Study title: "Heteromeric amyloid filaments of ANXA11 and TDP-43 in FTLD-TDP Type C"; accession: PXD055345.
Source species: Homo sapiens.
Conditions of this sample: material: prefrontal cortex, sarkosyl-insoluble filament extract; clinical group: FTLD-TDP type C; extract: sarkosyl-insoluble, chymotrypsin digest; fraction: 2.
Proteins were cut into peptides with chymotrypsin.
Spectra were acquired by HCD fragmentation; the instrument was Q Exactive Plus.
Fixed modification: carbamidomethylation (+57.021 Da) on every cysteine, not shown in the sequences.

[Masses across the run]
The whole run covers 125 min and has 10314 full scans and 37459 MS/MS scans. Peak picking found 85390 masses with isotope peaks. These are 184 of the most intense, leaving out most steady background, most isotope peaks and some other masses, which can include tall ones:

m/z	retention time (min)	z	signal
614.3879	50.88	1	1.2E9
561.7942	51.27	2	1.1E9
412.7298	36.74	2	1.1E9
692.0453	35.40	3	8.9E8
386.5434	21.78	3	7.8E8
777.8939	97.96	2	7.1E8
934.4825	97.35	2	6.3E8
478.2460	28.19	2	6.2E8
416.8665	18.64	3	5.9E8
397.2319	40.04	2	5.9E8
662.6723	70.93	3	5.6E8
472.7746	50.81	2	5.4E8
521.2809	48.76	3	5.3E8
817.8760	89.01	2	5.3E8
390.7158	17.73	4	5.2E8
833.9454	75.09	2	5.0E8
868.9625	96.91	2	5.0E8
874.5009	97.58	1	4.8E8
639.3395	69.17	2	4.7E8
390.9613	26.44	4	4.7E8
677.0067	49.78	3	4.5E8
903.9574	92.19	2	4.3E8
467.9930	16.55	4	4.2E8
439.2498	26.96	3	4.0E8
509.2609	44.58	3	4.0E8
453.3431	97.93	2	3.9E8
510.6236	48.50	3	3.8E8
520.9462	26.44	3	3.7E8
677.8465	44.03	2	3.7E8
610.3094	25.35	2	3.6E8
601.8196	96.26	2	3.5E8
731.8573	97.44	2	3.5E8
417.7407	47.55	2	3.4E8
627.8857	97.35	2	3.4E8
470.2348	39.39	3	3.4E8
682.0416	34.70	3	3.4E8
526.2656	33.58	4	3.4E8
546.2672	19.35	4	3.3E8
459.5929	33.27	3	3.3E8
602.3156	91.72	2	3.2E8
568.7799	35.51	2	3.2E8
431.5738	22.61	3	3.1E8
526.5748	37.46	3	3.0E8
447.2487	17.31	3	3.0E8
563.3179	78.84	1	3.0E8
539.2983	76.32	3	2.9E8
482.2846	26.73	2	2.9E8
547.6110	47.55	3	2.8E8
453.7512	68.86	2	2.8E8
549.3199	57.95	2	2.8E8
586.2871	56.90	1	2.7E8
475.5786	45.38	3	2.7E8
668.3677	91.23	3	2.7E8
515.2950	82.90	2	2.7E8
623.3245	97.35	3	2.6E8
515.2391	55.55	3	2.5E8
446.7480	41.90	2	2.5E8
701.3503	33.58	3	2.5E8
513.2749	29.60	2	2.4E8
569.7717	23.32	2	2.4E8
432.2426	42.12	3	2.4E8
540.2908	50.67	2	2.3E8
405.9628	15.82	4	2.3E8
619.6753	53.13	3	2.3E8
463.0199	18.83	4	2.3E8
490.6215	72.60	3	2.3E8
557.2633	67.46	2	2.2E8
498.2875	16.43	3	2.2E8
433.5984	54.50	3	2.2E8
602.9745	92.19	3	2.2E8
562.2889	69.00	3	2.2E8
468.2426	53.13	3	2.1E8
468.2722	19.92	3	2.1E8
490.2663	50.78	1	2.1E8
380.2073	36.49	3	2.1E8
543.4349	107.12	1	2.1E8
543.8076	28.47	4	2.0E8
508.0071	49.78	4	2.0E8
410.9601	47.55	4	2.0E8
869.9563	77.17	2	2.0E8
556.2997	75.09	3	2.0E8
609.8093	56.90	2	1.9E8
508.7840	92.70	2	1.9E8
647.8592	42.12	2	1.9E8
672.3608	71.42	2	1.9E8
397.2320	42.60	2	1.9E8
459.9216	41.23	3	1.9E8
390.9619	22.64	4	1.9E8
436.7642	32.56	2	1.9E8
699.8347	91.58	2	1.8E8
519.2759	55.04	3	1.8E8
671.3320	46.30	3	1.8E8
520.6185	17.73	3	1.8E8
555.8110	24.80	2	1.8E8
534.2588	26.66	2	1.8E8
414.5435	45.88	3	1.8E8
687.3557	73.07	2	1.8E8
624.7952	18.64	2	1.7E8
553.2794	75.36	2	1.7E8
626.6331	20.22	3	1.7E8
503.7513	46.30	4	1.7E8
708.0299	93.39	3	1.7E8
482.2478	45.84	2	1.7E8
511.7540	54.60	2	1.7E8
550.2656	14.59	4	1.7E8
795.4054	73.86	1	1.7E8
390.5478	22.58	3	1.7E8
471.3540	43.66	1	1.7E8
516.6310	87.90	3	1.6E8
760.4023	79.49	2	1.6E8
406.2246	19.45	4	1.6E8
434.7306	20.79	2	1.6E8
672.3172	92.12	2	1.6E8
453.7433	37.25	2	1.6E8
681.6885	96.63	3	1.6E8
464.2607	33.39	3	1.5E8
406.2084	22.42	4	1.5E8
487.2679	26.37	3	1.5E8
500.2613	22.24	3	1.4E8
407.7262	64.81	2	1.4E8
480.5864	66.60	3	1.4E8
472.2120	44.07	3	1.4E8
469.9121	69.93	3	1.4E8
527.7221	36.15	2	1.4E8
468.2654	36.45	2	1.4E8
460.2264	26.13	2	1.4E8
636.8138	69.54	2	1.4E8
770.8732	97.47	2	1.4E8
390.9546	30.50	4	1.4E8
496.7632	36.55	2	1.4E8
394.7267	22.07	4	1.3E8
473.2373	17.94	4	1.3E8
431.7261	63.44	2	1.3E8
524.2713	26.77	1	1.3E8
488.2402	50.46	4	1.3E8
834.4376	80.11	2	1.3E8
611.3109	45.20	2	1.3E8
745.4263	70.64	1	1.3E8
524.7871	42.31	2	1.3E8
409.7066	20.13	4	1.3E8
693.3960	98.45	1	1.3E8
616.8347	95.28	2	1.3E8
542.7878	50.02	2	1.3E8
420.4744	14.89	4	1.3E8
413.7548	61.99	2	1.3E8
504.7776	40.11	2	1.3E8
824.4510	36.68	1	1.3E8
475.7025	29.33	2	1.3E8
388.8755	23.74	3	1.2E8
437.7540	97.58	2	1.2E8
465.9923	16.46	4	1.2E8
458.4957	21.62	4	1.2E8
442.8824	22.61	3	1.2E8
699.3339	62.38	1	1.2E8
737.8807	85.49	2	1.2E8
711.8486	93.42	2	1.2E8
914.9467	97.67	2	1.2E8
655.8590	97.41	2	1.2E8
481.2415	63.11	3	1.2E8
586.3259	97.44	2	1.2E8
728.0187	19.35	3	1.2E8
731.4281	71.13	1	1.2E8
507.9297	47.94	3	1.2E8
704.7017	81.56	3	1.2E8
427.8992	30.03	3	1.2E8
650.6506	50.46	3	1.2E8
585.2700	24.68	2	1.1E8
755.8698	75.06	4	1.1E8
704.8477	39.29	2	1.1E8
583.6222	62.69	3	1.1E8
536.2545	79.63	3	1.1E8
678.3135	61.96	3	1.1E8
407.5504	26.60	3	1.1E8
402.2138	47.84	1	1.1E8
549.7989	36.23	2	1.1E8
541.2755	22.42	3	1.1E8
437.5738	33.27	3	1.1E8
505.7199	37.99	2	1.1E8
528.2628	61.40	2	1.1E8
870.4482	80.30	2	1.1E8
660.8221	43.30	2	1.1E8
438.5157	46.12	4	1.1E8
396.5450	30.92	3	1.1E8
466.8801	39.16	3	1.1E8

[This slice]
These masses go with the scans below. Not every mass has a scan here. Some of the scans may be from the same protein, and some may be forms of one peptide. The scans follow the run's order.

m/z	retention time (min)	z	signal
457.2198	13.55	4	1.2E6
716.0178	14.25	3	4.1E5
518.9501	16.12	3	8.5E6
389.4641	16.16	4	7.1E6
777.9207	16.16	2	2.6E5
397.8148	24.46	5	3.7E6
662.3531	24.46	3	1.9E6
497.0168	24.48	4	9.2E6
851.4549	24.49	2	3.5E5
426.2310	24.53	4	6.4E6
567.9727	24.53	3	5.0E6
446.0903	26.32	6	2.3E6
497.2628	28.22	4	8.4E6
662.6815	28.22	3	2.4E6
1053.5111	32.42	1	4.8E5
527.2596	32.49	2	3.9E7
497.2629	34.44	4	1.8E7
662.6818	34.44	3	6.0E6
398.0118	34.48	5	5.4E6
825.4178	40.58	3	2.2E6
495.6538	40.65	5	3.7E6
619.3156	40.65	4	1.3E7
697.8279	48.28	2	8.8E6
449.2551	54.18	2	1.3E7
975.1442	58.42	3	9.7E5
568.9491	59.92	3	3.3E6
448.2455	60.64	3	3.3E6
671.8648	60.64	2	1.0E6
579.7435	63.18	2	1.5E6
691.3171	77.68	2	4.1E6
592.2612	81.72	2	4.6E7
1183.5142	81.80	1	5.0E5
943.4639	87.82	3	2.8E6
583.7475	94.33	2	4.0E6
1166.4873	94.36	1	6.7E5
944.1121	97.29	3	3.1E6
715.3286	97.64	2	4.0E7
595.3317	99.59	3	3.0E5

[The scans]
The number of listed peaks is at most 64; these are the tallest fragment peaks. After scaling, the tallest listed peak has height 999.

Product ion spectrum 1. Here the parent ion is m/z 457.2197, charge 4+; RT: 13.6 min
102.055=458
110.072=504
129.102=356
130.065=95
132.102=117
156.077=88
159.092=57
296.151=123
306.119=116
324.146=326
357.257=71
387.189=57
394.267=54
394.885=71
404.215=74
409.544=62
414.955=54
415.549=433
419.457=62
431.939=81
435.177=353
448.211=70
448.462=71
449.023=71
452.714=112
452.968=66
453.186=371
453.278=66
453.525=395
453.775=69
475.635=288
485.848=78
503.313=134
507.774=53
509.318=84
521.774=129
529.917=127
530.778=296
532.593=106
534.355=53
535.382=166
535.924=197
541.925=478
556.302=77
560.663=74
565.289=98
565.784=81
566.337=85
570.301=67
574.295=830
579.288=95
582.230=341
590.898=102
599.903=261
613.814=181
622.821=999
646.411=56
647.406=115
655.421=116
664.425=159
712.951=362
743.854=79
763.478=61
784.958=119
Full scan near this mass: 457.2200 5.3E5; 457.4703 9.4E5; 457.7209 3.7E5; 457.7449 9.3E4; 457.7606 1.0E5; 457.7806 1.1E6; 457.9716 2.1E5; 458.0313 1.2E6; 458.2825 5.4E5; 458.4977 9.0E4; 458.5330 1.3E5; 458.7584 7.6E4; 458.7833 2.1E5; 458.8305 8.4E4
Best candidate: HWEEPSSRKESRGGPS (strong)
Protein: Phosphatidylserine lipase ABHD16A (ABHD16A, O95870)
Peak assignments: 102.06 (E immonium); 110.07 (H immonium); 159.09 (W immonium); 296.15 (a2); 324.15 (b2); 415.55 (y12+++); 435.18 (b3-H2O); 452.71 (parent-H2O++++); 452.97 (parent-NH3++++); 453.19 (b3); 521.77 (y10-H2O++); 530.78 (y10++); 541.93 (b14+++); 565.29 (y11-H2O++); 565.78 (y11-NH3++); 574.30 (y11++); 582.23 (b4); 613.81 (y12-H2O++); 622.82 (y12++)

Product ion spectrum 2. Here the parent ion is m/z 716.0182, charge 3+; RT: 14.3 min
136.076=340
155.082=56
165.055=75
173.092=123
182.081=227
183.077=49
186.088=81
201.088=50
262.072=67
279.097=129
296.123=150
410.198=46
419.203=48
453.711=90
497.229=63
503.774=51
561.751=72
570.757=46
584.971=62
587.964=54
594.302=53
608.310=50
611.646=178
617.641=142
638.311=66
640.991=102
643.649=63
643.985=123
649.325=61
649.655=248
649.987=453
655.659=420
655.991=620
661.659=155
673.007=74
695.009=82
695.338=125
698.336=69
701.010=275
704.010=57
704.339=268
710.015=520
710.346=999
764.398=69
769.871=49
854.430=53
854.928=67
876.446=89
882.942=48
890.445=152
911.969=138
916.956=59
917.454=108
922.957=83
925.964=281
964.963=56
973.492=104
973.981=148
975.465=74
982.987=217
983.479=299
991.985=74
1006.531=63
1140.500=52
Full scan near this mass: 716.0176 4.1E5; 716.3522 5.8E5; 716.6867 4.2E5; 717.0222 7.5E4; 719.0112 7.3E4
Best candidate: EATHRNQSSENKRQLANY (very strong)
Protein: Phosphatidylserine lipase ABHD16A (ABHD16A, O95870)
Peak assignments: 136.08 (Y immonium); 173.09 (a2); 182.08 (y1); 183.08 (b2-H2O); 186.09 (internal AN); 201.09 (b2); 279.10 (y2-NH3); 296.12 (y2); 410.20 (b7-H2O++); 419.20 (b7++); 453.71 (b8-H2O++); 497.23 (b9-H2O++); 503.77 (y8++); 561.75 (b10-H2O++); 570.76 (b10++); 608.31 (y5); 649.33 (y16+++); 673.01 (y17+++); 710.02 (parent-H2O+++); 710.35 (parent-NH3+++); 764.40 (y6); 769.87 (b13++); 854.43 (y14++); 854.93 (y14++ iso1); 890.45 (b15++); 916.96 (b16-H2O++); 917.45 (b16-NH3++); 922.96 (y15++); 925.96 (b16++); 964.96 (y16-NH3++); 973.49 (y16++); 973.98 (b17-H2O++); 982.99 (b17++); 1006.53 (y8); 1140.50 (b10)

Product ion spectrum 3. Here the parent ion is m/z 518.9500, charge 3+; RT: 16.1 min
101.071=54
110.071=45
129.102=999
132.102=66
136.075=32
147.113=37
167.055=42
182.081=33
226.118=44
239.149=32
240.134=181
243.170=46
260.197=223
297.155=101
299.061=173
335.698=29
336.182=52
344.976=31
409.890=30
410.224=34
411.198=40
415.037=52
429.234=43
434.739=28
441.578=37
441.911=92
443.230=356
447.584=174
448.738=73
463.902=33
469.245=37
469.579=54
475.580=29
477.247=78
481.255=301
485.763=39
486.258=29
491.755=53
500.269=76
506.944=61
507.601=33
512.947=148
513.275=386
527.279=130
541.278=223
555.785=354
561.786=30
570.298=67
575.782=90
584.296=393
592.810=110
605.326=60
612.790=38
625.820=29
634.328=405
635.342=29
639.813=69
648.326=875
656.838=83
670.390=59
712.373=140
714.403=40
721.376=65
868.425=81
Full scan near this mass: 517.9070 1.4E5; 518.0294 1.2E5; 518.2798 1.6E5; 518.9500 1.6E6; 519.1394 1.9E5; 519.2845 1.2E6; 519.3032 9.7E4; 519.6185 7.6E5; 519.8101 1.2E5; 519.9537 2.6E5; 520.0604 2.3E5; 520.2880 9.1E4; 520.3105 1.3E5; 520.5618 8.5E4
Best candidate: VDRRGTAEPQGQKL (very strong)
Protein: Phosphatidylserine lipase ABHD16A (ABHD16A, O95870)
Peak assignments: 101.07 (Q immonium); 132.10 (y1); 226.12 (internal PQ); 243.17 (y2-NH3); 260.20 (y2); 335.70 (y6++); 411.20 (internal PQGQ); 443.23 (b8++); 447.58 (y12+++); 486.26 (y9++); 491.76 (b9++); 512.95 (parent-H2O+++); 513.28 (parent-NH3+++); 555.79 (b10++); 575.78 (b11-NH3++); 584.30 (b11++); 639.81 (b12-NH3++); 648.33 (b12++); 670.39 (y6); 712.37 (b13++); 868.43 (b8-NH3)

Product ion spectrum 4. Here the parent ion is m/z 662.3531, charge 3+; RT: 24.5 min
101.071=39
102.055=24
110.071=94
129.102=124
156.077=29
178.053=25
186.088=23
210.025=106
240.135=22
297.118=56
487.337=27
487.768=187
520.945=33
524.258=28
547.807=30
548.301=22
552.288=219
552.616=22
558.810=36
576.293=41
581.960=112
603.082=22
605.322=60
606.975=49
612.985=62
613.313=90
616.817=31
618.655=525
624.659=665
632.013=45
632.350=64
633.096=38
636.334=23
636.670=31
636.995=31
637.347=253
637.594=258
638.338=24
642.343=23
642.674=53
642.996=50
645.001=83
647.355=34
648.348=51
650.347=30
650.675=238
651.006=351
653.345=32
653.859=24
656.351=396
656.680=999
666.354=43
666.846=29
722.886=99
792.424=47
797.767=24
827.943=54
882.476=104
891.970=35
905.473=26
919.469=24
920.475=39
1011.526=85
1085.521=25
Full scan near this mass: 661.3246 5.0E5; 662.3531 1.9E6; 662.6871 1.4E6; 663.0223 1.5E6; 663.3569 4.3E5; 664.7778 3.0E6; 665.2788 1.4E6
Best candidate: QGQARLVEECNGRRAKL (strong)
Protein: Phosphatidylserine lipase ABHD16A (ABHD16A, O95870)
Peak assignments: 101.07 (a1); 102.06 (E immonium); 186.09 (b2); 297.12 (b3-NH3); 487.34 (y4); 487.77 (y8++); 524.26 (b5-NH3); 552.29 (y9++); 616.82 (y10++); 637.35 (b6-NH3); 656.35 (parent-H2O+++); 656.68 (parent-NH3+++); 666.35 (y11++); 722.89 (y12++); 792.42 (y13-NH3++); 827.94 (y14-NH3++); 882.48 (b8); 891.97 (y15-NH3++); 920.48 (y16-NH3++); 1011.53 (b9)

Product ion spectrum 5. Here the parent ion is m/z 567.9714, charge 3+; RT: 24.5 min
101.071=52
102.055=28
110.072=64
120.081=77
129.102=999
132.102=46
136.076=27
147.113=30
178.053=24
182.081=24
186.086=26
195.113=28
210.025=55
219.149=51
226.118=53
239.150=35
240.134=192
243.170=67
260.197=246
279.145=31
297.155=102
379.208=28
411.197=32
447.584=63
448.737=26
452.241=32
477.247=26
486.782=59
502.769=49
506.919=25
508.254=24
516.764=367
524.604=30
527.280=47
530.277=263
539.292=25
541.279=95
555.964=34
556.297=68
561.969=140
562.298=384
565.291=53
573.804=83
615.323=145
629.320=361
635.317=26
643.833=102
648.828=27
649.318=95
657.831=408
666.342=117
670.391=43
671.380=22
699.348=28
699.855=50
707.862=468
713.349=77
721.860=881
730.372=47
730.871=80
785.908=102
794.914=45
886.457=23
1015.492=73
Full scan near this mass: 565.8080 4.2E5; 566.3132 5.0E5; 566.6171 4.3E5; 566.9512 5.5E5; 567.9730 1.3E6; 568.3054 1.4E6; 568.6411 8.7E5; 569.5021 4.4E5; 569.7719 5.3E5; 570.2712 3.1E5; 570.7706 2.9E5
Compared with scan 3, this peptide measures about 147.06 Da heavier. The peaks in common include that scan's y1, y2, y6 and y12+++. Shifted by that mass, divided by the ion's charge: that scan's b8++ to 516.76 (b9++ here), b9++ to 565.29 (b10++ here), b10++ to 629.32 (b11++ here), b11++ to 657.83 (b12++ here), b12++ to 721.86 (b13++ here).
Best candidate: FVDRRGTAEPQGQKL (very strong)
Protein: Phosphatidylserine lipase ABHD16A (ABHD16A, O95870)
Peak assignments: 101.07 (Q immonium); 102.06 (E immonium); 120.08 (F immonium); 132.10 (y1); 186.09 (internal QG); 219.15 (a2); 226.12 (internal PQ); 243.17 (y2-NH3); 260.20 (y2); 411.20 (internal PQGQ); 447.58 (y12+++); 452.24 (b8++); 508.25 (b9-NH3++); 516.76 (b9++); 539.29 (internal PQGQK); 561.97 (parent-H2O+++); 562.30 (parent-NH3+++); 565.29 (b10++); 629.32 (b11++); 648.83 (b12-H2O++); 649.32 (b12-NH3++); 657.83 (b12++); 670.39 (y6); 713.35 (b13-NH3++); 721.86 (b13++); 785.91 (b14++); 886.46 (b8-NH3); 1015.49 (b9-NH3)

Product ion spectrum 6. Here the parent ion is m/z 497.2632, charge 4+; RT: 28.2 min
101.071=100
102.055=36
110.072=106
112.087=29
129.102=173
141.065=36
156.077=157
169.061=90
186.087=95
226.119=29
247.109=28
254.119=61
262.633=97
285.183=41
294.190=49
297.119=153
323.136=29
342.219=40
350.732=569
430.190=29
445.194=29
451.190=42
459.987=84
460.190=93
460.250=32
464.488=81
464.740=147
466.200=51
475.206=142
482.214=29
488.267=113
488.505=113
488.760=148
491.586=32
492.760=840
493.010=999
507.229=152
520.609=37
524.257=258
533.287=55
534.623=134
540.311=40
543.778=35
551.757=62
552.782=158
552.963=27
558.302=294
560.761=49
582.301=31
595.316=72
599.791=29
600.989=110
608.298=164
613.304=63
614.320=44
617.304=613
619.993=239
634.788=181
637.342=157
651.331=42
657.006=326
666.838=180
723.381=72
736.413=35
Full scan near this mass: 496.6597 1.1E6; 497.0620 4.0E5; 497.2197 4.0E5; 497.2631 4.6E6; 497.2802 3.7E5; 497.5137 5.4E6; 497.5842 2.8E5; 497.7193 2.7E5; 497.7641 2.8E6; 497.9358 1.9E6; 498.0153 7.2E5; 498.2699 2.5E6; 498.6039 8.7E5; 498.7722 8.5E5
Compared with scan 4, this peptide measures about 0.99 Da heavier. Recurring here: scan 4's b2. Shifted by that mass, divided by the ion's charge: that scan's y9++ to 552.78, y10++ to 617.30, y11++ to 666.84, y12++ to 723.38.
Best candidate: QGQARLVEECN[Deamidated]GRRAKL (very strong)
Protein: Phosphatidylserine lipase ABHD16A (ABHD16A, O95870)
Peak assignments: 101.07 (a1); 102.06 (E immonium); 112.09 (R-NH3 immonium); 169.06 (b2-NH3); 186.09 (b2); 262.63 (b5-NH3++); 297.12 (b3-NH3); 342.22 (y6-NH3++); 350.73 (y6++); 492.76 (parent-H2O++++); 493.01 (parent-NH3++++); 524.26 (b5-NH3); 534.62 (y13+++); 543.78 (y9-H2O++); 552.78 (y9++); 558.30 (y14+++); 600.99 (y15+++); 608.30 (y10-H2O++); 617.30 (y10++); 619.99 (y16+++); 634.79 (b11-H2O++); 637.34 (b6-NH3); 666.84 (y11++); 723.38 (y12++); 736.41 (b7-NH3)

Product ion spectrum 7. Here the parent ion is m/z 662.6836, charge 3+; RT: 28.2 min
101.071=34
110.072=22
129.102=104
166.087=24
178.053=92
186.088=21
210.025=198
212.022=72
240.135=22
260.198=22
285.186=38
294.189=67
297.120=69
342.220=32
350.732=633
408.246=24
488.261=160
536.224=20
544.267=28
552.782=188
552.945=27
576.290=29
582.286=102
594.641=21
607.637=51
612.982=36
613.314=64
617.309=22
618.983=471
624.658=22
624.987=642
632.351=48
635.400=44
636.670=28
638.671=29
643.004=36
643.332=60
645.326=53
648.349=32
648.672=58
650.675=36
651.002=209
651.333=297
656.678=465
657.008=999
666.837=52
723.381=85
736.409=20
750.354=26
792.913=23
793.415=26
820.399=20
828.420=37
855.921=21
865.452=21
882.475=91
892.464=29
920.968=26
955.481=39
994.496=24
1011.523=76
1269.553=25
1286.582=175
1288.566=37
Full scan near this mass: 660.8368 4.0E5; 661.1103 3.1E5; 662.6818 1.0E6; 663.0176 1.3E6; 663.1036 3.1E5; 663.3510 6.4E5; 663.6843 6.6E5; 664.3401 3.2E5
Same neutral mass as scan 6, at another charge and at about the same time. Recurring here: that scan's b2, y6++, y9++, y10++, y11++ and y12++.
Best candidate: QGQARLVEECN[Deamidated]GRRAKL (very strong)
Protein: Phosphatidylserine lipase ABHD16A (ABHD16A, O95870)
Peak assignments: 101.07 (a1); 186.09 (b2); 260.20 (y2); 297.12 (b3-NH3); 342.22 (y6-NH3++); 350.73 (y6++); 408.25 (y7++); 488.26 (y8++); 544.27 (y9-NH3++); 552.78 (y9++); 617.31 (y10++); 656.68 (parent-H2O+++); 657.01 (parent-NH3+++); 666.84 (y11++); 723.38 (y12++); 736.41 (b7-NH3); 750.35 (b13++); 792.91 (y13-NH3++); 793.42 (y13-NH3++ iso1); 865.45 (b8-NH3); 882.48 (b8); 892.46 (y15-NH3++); 994.50 (b9-NH3); 1011.52 (b9); 1269.55 (b11-NH3); 1286.58 (b11)

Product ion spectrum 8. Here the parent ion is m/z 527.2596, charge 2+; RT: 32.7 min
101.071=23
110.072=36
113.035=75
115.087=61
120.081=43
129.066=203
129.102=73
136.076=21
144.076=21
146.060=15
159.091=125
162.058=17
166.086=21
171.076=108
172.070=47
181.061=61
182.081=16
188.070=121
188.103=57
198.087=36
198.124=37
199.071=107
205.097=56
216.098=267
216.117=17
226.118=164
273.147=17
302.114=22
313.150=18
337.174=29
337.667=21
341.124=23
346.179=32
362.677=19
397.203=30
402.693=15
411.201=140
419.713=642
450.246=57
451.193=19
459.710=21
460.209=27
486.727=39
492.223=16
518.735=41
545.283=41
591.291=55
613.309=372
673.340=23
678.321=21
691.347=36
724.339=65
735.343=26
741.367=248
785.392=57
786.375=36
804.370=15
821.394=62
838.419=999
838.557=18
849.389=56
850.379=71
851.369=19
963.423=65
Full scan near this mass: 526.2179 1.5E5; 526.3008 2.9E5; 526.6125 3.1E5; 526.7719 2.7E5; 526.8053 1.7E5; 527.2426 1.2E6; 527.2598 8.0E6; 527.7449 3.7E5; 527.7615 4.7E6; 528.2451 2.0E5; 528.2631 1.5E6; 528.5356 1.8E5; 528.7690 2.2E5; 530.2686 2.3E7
Best candidate: TNPQYRQF (very strong)
Protein: Phosphatidylserine lipase ABHD16A (ABHD16A, O95870)
Peak assignments: 101.07 (Q immonium); 120.08 (F immonium); 136.08 (Y immonium); 166.09 (y1); 188.10 (a2); 198.09 (b2-H2O); 198.12 (internal PQ-CO); 199.07 (b2-NH3); 216.10 (b2); 226.12 (internal PQ); 313.15 (b3); 362.68 (y5-NH3++); 411.20 (y6-NH3++); 419.71 (y6++); 450.25 (y3); 545.28 (internal PQYR); 613.31 (y4); 673.34 (internal PQYRQ); 724.34 (y5-NH3); 741.37 (y5); 821.39 (y6-NH3); 838.42 (y6)

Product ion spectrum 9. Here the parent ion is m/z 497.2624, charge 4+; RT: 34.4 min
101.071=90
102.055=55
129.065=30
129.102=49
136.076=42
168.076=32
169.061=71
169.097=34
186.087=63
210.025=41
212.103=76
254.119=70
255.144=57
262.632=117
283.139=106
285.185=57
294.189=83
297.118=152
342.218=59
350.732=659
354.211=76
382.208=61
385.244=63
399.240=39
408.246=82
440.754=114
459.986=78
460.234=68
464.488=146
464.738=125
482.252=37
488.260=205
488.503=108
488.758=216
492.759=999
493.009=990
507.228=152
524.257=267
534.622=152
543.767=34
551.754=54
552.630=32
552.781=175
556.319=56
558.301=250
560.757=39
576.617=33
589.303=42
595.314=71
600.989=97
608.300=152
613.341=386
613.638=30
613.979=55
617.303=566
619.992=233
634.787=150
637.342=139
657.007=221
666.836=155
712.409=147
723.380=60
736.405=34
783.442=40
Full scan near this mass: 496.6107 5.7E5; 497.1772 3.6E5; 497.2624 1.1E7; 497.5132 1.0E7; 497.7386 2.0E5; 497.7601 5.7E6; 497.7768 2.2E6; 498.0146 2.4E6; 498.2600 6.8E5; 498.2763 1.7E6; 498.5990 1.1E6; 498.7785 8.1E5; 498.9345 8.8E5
Same precursor as scan 6, but 6 min later. Recurring here: scan 6's y9++, y10++, y11++, y12++, y13+++, y14+++, y15+++ and y16+++.
Best candidate: QGQARLVEECN[Deamidated]GRRAKL (very strong)
Protein: Phosphatidylserine lipase ABHD16A (ABHD16A, O95870)
Peak assignments: 101.07 (a1); 102.06 (E immonium); 168.08 (b2-H2O); 169.06 (b2-NH3); 186.09 (b2); 262.63 (b5-NH3++); 297.12 (b3-NH3); 342.22 (y6-NH3++); 350.73 (y6++); 408.25 (y7++); 488.26 (y8++); 488.76 (y8++ iso1); 492.76 (parent-H2O++++); 493.01 (parent-NH3++++); 524.26 (b5-NH3); 534.62 (y13+++); 552.78 (y9++); 558.30 (y14+++); 600.99 (y15+++); 608.30 (y10-H2O++); 617.30 (y10++); 619.99 (y16+++); 634.79 (b11-H2O++); 637.34 (b6-NH3); 666.84 (y11++); 723.38 (y12++); 736.41 (b7-NH3)

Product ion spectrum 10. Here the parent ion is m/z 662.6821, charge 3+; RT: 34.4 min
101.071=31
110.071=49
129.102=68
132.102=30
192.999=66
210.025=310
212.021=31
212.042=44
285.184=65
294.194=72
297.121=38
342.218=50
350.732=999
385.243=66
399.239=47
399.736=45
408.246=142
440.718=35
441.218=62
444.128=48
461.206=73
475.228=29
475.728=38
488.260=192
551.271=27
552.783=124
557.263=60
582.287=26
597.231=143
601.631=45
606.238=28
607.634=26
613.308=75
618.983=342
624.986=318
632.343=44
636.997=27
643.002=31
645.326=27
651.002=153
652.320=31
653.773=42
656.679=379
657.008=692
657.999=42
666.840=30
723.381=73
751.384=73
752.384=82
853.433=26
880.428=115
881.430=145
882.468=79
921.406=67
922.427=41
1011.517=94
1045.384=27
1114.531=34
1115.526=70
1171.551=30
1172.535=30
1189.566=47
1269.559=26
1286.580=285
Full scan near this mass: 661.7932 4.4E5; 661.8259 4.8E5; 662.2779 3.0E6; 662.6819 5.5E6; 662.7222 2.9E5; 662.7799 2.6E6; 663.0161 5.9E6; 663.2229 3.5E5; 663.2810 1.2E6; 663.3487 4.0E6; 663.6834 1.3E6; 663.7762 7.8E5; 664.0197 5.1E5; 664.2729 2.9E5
The same neutral mass as scan 6, in a different charge state, but 6 min later. The peaks in common include scan 6's y6++, y9++, y11++ and y12++.
Best candidate: QGQARLVEECN[Deamidated]GRRAKL (strong)
Protein: Phosphatidylserine lipase ABHD16A (ABHD16A, O95870)
Peak assignments: 101.07 (a1); 132.10 (y1); 297.12 (b3-NH3); 342.22 (y6-NH3++); 350.73 (y6++); 399.74 (y7-NH3++); 408.25 (y7++); 488.26 (y8++); 552.78 (y9++); 656.68 (parent-H2O+++); 657.01 (parent-NH3+++); 666.84 (y11++); 723.38 (y12++); 1011.52 (b9); 1171.55 (b10); 1269.56 (b11-NH3); 1286.58 (b11)

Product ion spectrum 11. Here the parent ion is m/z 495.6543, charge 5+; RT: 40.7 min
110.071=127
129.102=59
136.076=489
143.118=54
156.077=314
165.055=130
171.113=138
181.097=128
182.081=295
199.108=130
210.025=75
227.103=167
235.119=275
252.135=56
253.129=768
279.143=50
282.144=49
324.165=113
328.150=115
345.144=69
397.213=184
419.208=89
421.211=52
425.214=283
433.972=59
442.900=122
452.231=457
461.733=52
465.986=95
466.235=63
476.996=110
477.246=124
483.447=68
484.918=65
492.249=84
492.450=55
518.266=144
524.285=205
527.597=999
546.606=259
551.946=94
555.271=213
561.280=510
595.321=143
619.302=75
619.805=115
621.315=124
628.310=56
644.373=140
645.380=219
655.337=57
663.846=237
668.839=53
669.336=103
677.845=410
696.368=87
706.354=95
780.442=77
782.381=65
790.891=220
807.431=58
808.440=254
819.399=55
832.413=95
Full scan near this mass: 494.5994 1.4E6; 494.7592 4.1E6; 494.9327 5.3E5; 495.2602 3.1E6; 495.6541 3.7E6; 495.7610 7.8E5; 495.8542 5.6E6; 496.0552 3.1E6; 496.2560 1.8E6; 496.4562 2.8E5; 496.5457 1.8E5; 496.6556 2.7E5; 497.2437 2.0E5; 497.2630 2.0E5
Best candidate: RERDSERAPASVPETPTAVTAPH (very strong)
Protein: Phosphatidylserine lipase ABHD16A (ABHD16A, O95870)
Peak assignments: 110.07 (H immonium); 143.12 (internal AV-CO); 156.08 (y1); 171.11 (internal AV); 181.10 (internal TP-H2O); 199.11 (internal TP); 227.10 (internal PE); 235.12 (y2-H2O); 253.13 (y2); 279.14 (b4++); 324.17 (y3); 328.15 (internal PET); 397.21 (y8++); 419.21 (b11+++); 425.21 (y4); 452.23 (b12+++); 492.25 (parent-NH3^5); 492.45 (parent-NH3^5 iso1); 524.29 (y5); 527.60 (b14+++); 561.28 (b15+++); 595.32 (y6); 619.30 (b11-H2O++); 628.31 (b11++); 668.84 (b12-H2O++); 669.34 (b12-NH3++); 677.85 (b12++); 696.37 (y7); 782.38 (b14-NH3++); 790.89 (b14++); 832.41 (b15-H2O++)

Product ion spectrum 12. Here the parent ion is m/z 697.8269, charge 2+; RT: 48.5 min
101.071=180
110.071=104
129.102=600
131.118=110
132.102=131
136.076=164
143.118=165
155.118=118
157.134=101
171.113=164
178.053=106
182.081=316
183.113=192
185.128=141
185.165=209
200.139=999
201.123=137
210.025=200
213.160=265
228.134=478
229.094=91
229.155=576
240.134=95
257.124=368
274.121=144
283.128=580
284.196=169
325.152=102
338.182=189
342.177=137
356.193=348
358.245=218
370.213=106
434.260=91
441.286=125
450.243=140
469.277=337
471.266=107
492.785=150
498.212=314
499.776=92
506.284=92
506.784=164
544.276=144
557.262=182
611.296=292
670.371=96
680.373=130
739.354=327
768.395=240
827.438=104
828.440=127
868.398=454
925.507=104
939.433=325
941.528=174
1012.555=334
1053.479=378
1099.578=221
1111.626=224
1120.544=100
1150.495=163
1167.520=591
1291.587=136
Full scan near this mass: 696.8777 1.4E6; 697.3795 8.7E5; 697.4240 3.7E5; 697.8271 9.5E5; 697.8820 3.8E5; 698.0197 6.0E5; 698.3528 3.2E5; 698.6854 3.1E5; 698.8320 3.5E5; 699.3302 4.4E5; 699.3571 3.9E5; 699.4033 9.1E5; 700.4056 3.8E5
Best candidate: NLNNAEQLCRY (very strong)
Protein: Phosphatidylserine lipase ABHD16A (ABHD16A, O95870)
Peak assignments: 101.07 (Q immonium); 136.08 (Y immonium); 182.08 (y1); 200.14 (a2); 228.13 (b2); 325.15 (b3-NH3); 338.18 (y2); 342.18 (b3); 498.21 (y3); 611.30 (y4); 739.35 (y5); 868.40 (y6); 939.43 (y7); 1053.48 (y8); 1150.50 (y9-NH3); 1167.52 (y9)

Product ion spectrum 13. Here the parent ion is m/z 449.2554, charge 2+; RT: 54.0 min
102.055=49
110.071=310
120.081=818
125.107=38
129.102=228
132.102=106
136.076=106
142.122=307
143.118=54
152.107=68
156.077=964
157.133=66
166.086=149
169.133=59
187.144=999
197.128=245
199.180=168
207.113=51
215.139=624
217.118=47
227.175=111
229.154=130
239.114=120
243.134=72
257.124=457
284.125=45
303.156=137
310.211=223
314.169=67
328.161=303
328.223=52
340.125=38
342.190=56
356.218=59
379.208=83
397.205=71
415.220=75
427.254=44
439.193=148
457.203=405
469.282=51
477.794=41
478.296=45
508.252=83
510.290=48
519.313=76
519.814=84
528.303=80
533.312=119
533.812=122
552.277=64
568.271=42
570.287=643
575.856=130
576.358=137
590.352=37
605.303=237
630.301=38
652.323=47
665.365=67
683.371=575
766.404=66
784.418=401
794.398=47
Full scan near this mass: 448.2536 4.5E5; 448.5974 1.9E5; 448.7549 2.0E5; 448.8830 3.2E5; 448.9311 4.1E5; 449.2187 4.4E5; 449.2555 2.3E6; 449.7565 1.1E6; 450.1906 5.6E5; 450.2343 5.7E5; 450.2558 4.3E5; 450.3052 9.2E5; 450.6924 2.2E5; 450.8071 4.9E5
Best candidate: ITILEATH (very strong)
Protein: Phosphatidylserine lipase ABHD16A (ABHD16A, O95870) (or a close relative)
Peak assignments: 102.06 (E immonium); 110.07 (H immonium); 156.08 (y1); 187.14 (a2); 197.13 (b2-H2O); 199.18 (internal IL-CO); 215.14 (b2); 227.18 (internal IL); 239.11 (y2-H2O); 243.13 (internal LE); 257.12 (y2); 310.21 (b3-H2O); 314.17 (internal LEA); 328.16 (y3); 328.22 (b3); 342.19 (y6++); 356.22 (internal ILE); 415.22 (internal LEAT); 427.25 (internal ILEA); 439.19 (y4-H2O); 457.20 (y4); 552.28 (y5-H2O); 570.29 (y5); 665.37 (y6-H2O); 683.37 (y6); 766.40 (y7-H2O); 784.42 (y7)

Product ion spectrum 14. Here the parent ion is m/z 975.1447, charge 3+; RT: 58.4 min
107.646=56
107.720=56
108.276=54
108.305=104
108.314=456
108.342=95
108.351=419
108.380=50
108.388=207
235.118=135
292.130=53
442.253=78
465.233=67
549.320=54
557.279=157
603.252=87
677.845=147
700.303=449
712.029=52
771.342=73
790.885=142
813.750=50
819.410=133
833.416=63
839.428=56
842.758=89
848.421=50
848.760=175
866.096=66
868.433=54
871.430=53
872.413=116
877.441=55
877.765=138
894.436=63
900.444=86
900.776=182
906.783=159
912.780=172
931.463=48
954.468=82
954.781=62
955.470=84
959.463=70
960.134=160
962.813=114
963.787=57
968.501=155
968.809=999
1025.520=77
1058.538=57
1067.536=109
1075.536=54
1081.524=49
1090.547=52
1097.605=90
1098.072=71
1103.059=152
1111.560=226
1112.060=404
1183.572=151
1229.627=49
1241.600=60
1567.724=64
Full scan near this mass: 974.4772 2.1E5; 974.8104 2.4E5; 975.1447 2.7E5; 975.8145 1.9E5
Best candidate: RERDSERAPASVPETPTAVTAPHSSSW with an M+2 precursor (strong)
Protein: Phosphatidylserine lipase ABHD16A (ABHD16A, O95870)
Peak assignments: 292.13 (y2); 442.25 (b3); 465.23 (b7++); 557.28 (b4); 603.25 (y5); 677.85 (b12++); 700.30 (y6); 771.34 (y7); 790.89 (b14++); 931.46 (b17-H2O++); 968.81 (parent-NH3+++); 1025.52 (b19++); 1067.54 (b20-NH3++); 1103.06 (b21-NH3++); 1111.56 (b21++); 1112.06 (b21++ iso1); 1567.72 (y15)

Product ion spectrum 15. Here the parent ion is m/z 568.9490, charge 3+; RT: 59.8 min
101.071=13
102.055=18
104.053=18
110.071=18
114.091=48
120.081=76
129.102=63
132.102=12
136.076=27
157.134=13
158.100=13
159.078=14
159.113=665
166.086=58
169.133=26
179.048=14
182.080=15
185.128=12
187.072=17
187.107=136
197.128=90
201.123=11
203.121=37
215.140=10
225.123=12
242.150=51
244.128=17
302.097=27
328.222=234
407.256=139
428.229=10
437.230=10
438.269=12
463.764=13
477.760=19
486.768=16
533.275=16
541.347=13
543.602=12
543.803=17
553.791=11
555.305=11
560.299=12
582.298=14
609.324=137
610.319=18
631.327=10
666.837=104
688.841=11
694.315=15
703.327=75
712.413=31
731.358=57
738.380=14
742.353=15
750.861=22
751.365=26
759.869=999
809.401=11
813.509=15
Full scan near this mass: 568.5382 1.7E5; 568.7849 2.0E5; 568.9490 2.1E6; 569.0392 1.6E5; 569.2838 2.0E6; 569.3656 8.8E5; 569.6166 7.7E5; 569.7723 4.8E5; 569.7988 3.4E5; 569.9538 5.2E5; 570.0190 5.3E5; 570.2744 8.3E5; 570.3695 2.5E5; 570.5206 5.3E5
Best candidate: SVGEDMSADGRRQLAL (very strong)
Protein: Phosphatidylserine lipase ABHD16A (ABHD16A, O95870)
Peak assignments: 101.07 (Q immonium); 102.06 (E immonium); 104.05 (M immonium); 114.09 (y1-H2O); 132.10 (y1); 159.08 (internal SA); 159.11 (a2); 185.13 (y2-H2O); 187.07 (internal GE); 187.11 (b2); 242.15 (internal QL); 244.13 (b3); 302.10 (internal GED); 407.26 (y7++); 543.80 (y10++); 609.32 (y11++); 666.84 (y12++); 731.36 (y13++); 750.86 (y14-H2O++); 751.37 (y14-H2O++ iso1); 759.87 (y14++); 809.40 (y15++); 813.51 (y7)

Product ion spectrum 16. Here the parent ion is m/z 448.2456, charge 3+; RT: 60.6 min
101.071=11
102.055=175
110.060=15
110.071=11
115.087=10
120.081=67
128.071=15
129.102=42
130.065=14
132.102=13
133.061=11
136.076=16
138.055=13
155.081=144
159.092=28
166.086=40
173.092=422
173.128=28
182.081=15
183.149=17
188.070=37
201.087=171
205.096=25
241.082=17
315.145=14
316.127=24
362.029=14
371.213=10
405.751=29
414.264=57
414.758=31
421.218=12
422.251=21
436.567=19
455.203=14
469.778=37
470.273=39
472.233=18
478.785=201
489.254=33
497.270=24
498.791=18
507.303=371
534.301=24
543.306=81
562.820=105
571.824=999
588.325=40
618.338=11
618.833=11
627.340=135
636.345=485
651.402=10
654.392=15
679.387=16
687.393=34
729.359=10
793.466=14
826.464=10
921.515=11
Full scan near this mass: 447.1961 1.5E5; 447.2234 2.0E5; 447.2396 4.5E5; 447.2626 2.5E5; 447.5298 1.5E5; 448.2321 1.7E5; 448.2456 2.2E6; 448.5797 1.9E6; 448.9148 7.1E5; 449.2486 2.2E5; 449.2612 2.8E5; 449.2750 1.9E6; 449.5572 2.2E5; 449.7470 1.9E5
Best candidate: AEEGLRVVRQW (very strong)
Protein: Phosphatidylserine lipase ABHD16A (ABHD16A, O95870)
Peak assignments: 101.07 (Q immonium); 102.06 (E immonium); 159.09 (W immonium); 173.09 (a2); 201.09 (b2); 205.10 (y1); 315.15 (y2-H2O); 316.13 (y2-NH3); 422.25 (y6++); 472.23 (y3-NH3); 489.25 (y3); 498.79 (y8-NH3++); 507.30 (y8++); 562.82 (y9-H2O++); 571.82 (y9++); 588.33 (y4); 627.34 (y10-H2O++); 636.35 (y10++); 687.39 (y5); 826.46 (y6-NH3)

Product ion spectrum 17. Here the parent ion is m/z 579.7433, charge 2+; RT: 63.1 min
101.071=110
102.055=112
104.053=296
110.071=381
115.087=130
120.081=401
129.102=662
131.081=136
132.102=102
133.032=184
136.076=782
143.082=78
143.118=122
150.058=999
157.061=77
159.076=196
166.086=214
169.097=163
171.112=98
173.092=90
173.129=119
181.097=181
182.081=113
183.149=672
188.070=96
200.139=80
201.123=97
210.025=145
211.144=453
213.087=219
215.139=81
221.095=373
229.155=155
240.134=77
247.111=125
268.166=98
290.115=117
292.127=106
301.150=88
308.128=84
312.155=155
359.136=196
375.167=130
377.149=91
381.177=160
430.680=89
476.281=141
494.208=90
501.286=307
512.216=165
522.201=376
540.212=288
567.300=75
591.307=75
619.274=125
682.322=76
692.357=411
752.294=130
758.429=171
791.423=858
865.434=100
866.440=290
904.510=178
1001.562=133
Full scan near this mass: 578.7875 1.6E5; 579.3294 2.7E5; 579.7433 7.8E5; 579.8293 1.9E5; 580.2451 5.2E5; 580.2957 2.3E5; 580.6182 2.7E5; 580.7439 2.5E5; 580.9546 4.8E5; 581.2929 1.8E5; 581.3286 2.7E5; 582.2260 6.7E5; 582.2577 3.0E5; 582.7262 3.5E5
Best candidate: AAM[Oxidation]SYPDVSAM (very strong)
Protein: Phosphatidylserine lipase ABHD16A (ABHD16A, O95870)
Peak assignments: 104.05 (M immonium); 115.09 (a2); 136.08 (Y immonium); 143.08 (b2); 150.06 (y1); 221.10 (y2); 290.12 (b3); 308.13 (y3); 312.16 (internal PDV); 359.14 (b4-H2O); 377.15 (b4); 512.22 (a5); 522.20 (b5-H2O); 540.21 (b5); 619.27 (y6); 752.29 (b7)

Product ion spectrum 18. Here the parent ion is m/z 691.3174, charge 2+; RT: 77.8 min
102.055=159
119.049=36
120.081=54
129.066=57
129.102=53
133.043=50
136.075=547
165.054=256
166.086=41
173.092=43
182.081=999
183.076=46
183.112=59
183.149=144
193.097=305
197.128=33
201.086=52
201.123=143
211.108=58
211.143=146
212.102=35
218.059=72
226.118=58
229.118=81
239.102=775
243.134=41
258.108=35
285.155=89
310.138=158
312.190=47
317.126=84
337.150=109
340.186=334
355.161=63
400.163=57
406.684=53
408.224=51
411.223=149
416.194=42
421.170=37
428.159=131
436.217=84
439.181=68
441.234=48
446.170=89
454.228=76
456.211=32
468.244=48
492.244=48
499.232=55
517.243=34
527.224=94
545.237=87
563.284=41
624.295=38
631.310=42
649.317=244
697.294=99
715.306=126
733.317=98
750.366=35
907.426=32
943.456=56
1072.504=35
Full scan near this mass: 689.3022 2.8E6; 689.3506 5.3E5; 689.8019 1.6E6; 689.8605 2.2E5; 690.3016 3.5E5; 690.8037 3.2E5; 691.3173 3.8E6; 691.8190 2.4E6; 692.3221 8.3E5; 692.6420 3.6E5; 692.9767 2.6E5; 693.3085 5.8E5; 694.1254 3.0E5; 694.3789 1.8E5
Best candidate: EVGCVSTPLEAGY (very strong)
Protein: Phosphatidylserine lipase ABHD16A (ABHD16A, O95870)
Peak assignments: 102.06 (a1); 129.07 (internal AG); 133.04 (C(cam) immonium); 136.08 (Y immonium); 173.09 (internal EA-CO); 182.08 (y1); 183.08 (internal EA-H2O); 183.15 (internal PL-CO); 201.09 (internal EA); 201.12 (a2); 211.11 (b2-H2O); 211.14 (internal PL); 218.06 (internal GC); 229.12 (b2); 239.10 (y2); 243.13 (internal LE); 258.11 (internal EAG); 310.14 (y3); 312.19 (internal TPL); 317.13 (internal VGC); 340.19 (internal PLE); 411.22 (internal PLEA); 416.19 (internal VGCV); 421.17 (y4-H2O); 428.16 (b4-H2O); 439.18 (y4); 441.23 (internal TPLE); 446.17 (b4); 468.24 (internal PLEAG); 517.24 (a5); 527.22 (b5-H2O); 545.24 (b5); 631.31 (y6-H2O); 649.32 (y6); 715.31 (b7-H2O); 733.32 (b7); 750.37 (y7); 943.46 (b9); 1072.50 (b10)

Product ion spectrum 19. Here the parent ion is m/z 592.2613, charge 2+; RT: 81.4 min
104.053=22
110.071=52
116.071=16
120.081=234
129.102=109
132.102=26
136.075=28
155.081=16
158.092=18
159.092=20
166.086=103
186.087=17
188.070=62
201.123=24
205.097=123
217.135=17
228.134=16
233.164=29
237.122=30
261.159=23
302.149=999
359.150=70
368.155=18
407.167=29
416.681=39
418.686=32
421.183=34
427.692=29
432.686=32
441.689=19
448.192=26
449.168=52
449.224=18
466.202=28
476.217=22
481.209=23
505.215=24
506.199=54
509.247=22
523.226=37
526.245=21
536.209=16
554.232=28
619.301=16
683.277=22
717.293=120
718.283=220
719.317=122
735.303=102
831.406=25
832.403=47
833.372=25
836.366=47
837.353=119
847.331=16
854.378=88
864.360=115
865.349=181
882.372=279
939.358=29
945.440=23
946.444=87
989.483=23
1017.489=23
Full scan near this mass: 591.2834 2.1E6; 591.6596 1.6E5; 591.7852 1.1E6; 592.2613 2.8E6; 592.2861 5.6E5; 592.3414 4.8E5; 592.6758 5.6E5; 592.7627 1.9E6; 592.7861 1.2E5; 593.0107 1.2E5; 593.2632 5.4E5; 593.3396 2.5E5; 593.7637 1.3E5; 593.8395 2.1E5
Best candidate: QAEHGPDFPW (very strong)
Protein: Phosphatidylserine lipase ABHD16A (ABHD16A, O95870)
Peak assignments: 110.07 (H immonium); 120.08 (F immonium); 155.08 (internal GP); 159.09 (W immonium); 205.10 (y1); 302.15 (y2); 359.15 (b7-H2O++); 368.16 (b7++); 407.17 (internal HGPD); 421.18 (internal EHGP); 432.69 (b8-H2O++); 441.69 (b8++); 448.19 (b4-H2O); 466.20 (b4); 481.21 (b9-H2O++); 505.22 (b5-H2O); 506.20 (b5-NH3); 523.23 (b5); 717.29 (b7-H2O); 718.28 (b7-NH3); 735.30 (b7); 854.38 (a8); 864.36 (b8-H2O); 865.35 (b8-NH3); 882.37 (b8)

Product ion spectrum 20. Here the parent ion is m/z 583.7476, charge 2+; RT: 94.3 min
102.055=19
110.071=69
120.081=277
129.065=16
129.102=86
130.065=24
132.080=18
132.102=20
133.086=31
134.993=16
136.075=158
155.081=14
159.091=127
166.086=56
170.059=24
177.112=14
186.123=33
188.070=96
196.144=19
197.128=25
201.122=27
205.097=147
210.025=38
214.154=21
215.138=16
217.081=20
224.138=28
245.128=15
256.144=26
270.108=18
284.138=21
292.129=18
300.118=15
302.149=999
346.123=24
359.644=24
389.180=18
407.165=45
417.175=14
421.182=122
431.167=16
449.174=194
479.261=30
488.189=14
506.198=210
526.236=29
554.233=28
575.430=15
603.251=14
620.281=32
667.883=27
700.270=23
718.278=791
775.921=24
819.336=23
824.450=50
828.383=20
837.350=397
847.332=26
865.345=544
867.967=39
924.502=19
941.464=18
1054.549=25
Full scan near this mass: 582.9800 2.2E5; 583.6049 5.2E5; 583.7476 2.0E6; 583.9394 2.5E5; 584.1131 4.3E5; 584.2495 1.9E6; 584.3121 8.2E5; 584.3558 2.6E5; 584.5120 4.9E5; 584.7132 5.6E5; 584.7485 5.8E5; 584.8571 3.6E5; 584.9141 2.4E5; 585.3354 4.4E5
Relative to scan 19, this peptide measures about 17.03 Da lighter. Recurring here: scan 19's y1 and y2. Moved by the same mass, divided by the ion's charge: that scan's b4 to 449.17, b5 to 506.20, b7 to 718.28, b7++ to 359.64, b8 to 865.35.
Best candidate: [Gln->pyro-Glu]-QAEHGPDFPW (very strong)
Protein: Phosphatidylserine lipase ABHD16A (ABHD16A, O95870)
Peak assignments: 102.06 (E immonium); 110.07 (H immonium); 120.08 (F immonium); 155.08 (a2); 159.09 (W immonium); 205.10 (y1); 245.13 (internal FP); 270.11 (internal GPD); 284.14 (y2-H2O); 302.15 (y2); 359.64 (b7++); 407.17 (internal HGPD); 417.18 (internal GPDF); 421.18 (a4); 431.17 (b4-H2O); 449.17 (b4); 488.19 (b5-H2O); 506.20 (b5); 603.25 (b6); 700.27 (b7-H2O); 718.28 (b7); 837.35 (a8); 847.33 (b8-H2O); 865.35 (b8)

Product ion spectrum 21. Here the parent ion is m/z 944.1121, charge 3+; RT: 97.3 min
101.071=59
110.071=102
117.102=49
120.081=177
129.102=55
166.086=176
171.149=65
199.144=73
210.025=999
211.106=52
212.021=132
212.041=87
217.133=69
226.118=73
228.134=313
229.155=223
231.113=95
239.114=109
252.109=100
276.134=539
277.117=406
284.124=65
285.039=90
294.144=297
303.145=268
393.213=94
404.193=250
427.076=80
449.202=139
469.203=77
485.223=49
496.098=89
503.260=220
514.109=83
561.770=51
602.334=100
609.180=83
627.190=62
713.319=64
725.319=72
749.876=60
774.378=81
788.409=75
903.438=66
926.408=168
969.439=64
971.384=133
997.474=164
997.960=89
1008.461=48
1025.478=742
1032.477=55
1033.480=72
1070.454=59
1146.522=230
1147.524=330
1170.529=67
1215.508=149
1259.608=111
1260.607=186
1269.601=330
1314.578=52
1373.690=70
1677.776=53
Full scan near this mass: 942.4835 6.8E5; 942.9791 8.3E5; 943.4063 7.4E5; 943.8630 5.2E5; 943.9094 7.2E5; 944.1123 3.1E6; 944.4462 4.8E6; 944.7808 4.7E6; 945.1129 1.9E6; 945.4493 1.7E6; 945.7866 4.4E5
Best candidate: NHPGFAGSTGVPFPQNEANAMDVVVQF (strong)
Protein: Phosphatidylserine lipase ABHD16A (ABHD16A, O95870)
Peak assignments: 101.07 (Q immonium); 110.07 (H immonium); 120.08 (F immonium); 166.09 (y1); 252.11 (b2); 276.13 (y2-H2O); 277.12 (y2-NH3); 294.14 (y2); 393.21 (y3); 469.20 (internal PQNE); 561.77 (b12++); 713.32 (internal PFPQNE); 926.41 (b10); 1008.46 (b11-NH3); 1025.48 (b11); 1269.60 (b13)

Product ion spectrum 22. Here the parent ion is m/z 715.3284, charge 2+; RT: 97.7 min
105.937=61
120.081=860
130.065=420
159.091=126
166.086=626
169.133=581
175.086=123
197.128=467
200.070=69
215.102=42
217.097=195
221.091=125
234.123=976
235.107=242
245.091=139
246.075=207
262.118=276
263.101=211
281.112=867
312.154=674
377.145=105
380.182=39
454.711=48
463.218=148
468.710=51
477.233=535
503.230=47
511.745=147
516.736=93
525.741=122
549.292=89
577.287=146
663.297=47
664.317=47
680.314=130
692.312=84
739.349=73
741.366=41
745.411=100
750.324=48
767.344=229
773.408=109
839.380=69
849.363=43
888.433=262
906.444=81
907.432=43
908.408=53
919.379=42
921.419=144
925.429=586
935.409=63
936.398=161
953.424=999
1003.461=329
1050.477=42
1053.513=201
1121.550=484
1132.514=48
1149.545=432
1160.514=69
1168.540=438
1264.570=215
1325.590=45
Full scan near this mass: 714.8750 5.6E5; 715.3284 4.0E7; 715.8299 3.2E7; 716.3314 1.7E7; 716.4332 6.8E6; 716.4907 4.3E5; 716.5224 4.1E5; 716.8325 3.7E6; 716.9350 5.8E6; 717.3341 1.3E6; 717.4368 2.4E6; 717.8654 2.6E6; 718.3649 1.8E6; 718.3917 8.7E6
Best candidate: NFDFRSWPVDF (very strong)
Protein: Phosphatidylserine lipase ABHD16A (ABHD16A, O95870)
Peak assignments: 120.08 (F immonium); 159.09 (W immonium); 166.09 (y1); 169.13 (internal PV-CO); 197.13 (internal PV); 215.10 (internal VD); 234.12 (a2); 245.09 (b2-NH3); 262.12 (b2); 263.10 (y2-H2O); 281.11 (y2); 312.15 (internal PVD); 377.15 (b3); 380.18 (y3); 477.23 (y4); 516.74 (b8-H2O++); 525.74 (b8++); 577.29 (internal FRSW); 680.31 (b5); 739.35 (a6); 750.32 (b6-NH3); 767.34 (b6); 888.43 (y7-H2O); 906.44 (y7); 925.43 (a7); 935.41 (b7-H2O); 936.40 (b7-NH3); 953.42 (b7); 1050.48 (b8); 1053.51 (y8); 1121.55 (a9); 1132.51 (b9-NH3); 1149.55 (b9); 1168.54 (y9); 1264.57 (b10)

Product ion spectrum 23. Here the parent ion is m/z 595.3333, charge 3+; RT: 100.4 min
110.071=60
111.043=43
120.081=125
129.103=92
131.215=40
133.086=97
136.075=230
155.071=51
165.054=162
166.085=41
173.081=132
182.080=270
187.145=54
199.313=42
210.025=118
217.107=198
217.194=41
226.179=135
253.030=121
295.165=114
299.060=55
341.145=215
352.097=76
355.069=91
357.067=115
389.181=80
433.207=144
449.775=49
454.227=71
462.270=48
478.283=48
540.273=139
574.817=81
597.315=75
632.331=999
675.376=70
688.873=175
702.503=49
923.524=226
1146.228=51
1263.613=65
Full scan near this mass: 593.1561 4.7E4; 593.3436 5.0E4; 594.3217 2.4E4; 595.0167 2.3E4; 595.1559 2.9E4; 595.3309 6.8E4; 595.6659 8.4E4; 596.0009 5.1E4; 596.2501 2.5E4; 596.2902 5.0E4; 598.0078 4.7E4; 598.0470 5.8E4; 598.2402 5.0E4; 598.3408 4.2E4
Best candidate: AIHRLGFQPQDIIIY (very strong)
Protein: Phosphatidylserine lipase ABHD16A (ABHD16A, O95870)
Peak assignments: 110.07 (H immonium); 120.08 (F immonium); 136.08 (Y immonium); 182.08 (y1); 295.17 (y2); 341.15 (internal PQD); 454.23 (internal PQDI); 478.28 (b4); 574.82 (b10++); 632.33 (b11++); 688.87 (b12++); 923.52 (b8)

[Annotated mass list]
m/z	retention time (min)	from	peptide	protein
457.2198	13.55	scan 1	HWEEPSSRKESRGGPS	ABHD16A
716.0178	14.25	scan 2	EATHRNQSSENKRQLANY	ABHD16A
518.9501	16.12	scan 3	VDRRGTAEPQGQKL	ABHD16A
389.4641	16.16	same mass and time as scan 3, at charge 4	VDRRGTAEPQGQKL	ABHD16A
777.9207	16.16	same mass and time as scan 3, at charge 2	VDRRGTAEPQGQKL	ABHD16A
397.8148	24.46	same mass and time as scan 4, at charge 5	QGQARLVEECNGRRAKL	ABHD16A
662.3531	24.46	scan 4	QGQARLVEECNGRRAKL	ABHD16A
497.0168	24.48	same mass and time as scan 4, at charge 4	QGQARLVEECNGRRAKL	ABHD16A
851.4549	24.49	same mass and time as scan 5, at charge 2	FVDRRGTAEPQGQKL	ABHD16A
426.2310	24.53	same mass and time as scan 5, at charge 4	FVDRRGTAEPQGQKL	ABHD16A
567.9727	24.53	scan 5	FVDRRGTAEPQGQKL	ABHD16A
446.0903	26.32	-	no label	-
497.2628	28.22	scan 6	QGQARLVEECN[Deamidated]GRRAKL	ABHD16A
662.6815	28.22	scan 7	QGQARLVEECN[Deamidated]GRRAKL	ABHD16A
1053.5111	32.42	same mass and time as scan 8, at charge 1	TNPQYRQF	ABHD16A
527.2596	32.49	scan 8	TNPQYRQF	ABHD16A
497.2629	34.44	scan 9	QGQARLVEECN[Deamidated]GRRAKL	ABHD16A
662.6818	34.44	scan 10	QGQARLVEECN[Deamidated]GRRAKL	ABHD16A
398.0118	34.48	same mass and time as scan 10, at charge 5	QGQARLVEECN[Deamidated]GRRAKL	ABHD16A
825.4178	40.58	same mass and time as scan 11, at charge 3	RERDSERAPASVPETPTAVTAPH	ABHD16A
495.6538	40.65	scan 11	RERDSERAPASVPETPTAVTAPH	ABHD16A
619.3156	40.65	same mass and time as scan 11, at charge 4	RERDSERAPASVPETPTAVTAPH	ABHD16A
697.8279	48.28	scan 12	NLNNAEQLCRY	ABHD16A
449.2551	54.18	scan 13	ITILEATH	ABHD16A (or a close relative)
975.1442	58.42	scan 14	RERDSERAPASVPETPTAVTAPHSSSW with an M+2 precursor	ABHD16A
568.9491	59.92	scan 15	SVGEDMSADGRRQLAL	ABHD16A
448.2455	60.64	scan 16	AEEGLRVVRQW	ABHD16A
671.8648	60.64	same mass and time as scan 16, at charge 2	AEEGLRVVRQW	ABHD16A
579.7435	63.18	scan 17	AAM[Oxidation]SYPDVSAM	ABHD16A
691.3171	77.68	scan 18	EVGCVSTPLEAGY	ABHD16A
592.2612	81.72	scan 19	QAEHGPDFPW	ABHD16A
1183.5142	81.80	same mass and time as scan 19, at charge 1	QAEHGPDFPW	ABHD16A
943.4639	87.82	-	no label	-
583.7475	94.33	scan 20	[Gln->pyro-Glu]-QAEHGPDFPW	ABHD16A
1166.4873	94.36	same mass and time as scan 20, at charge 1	[Gln->pyro-Glu]-QAEHGPDFPW	ABHD16A
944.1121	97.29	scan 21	NHPGFAGSTGVPFPQNEANAMDVVVQF	ABHD16A
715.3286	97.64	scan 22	NFDFRSWPVDF	ABHD16A
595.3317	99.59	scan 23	AIHRLGFQPQDIIIY	ABHD16A

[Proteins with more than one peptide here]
- Scans 1, 2, 3, 4, 5, 6, 7, 8, 9, 10, 11, 12, 13, 14, 15, 16, 17, 18, 19, 20, 21, 22 and 23: 18 peptides of Phosphatidylserine lipase ABHD16A (ABHD16A, O95870). These scans cover residues 18-44, 120-176, 239-255, 267-281, 293-305, 311-352, 364-374, 408-418, 463-473 and 504-529 of its 558 residues. 1 of the peptides could also come from a close relative.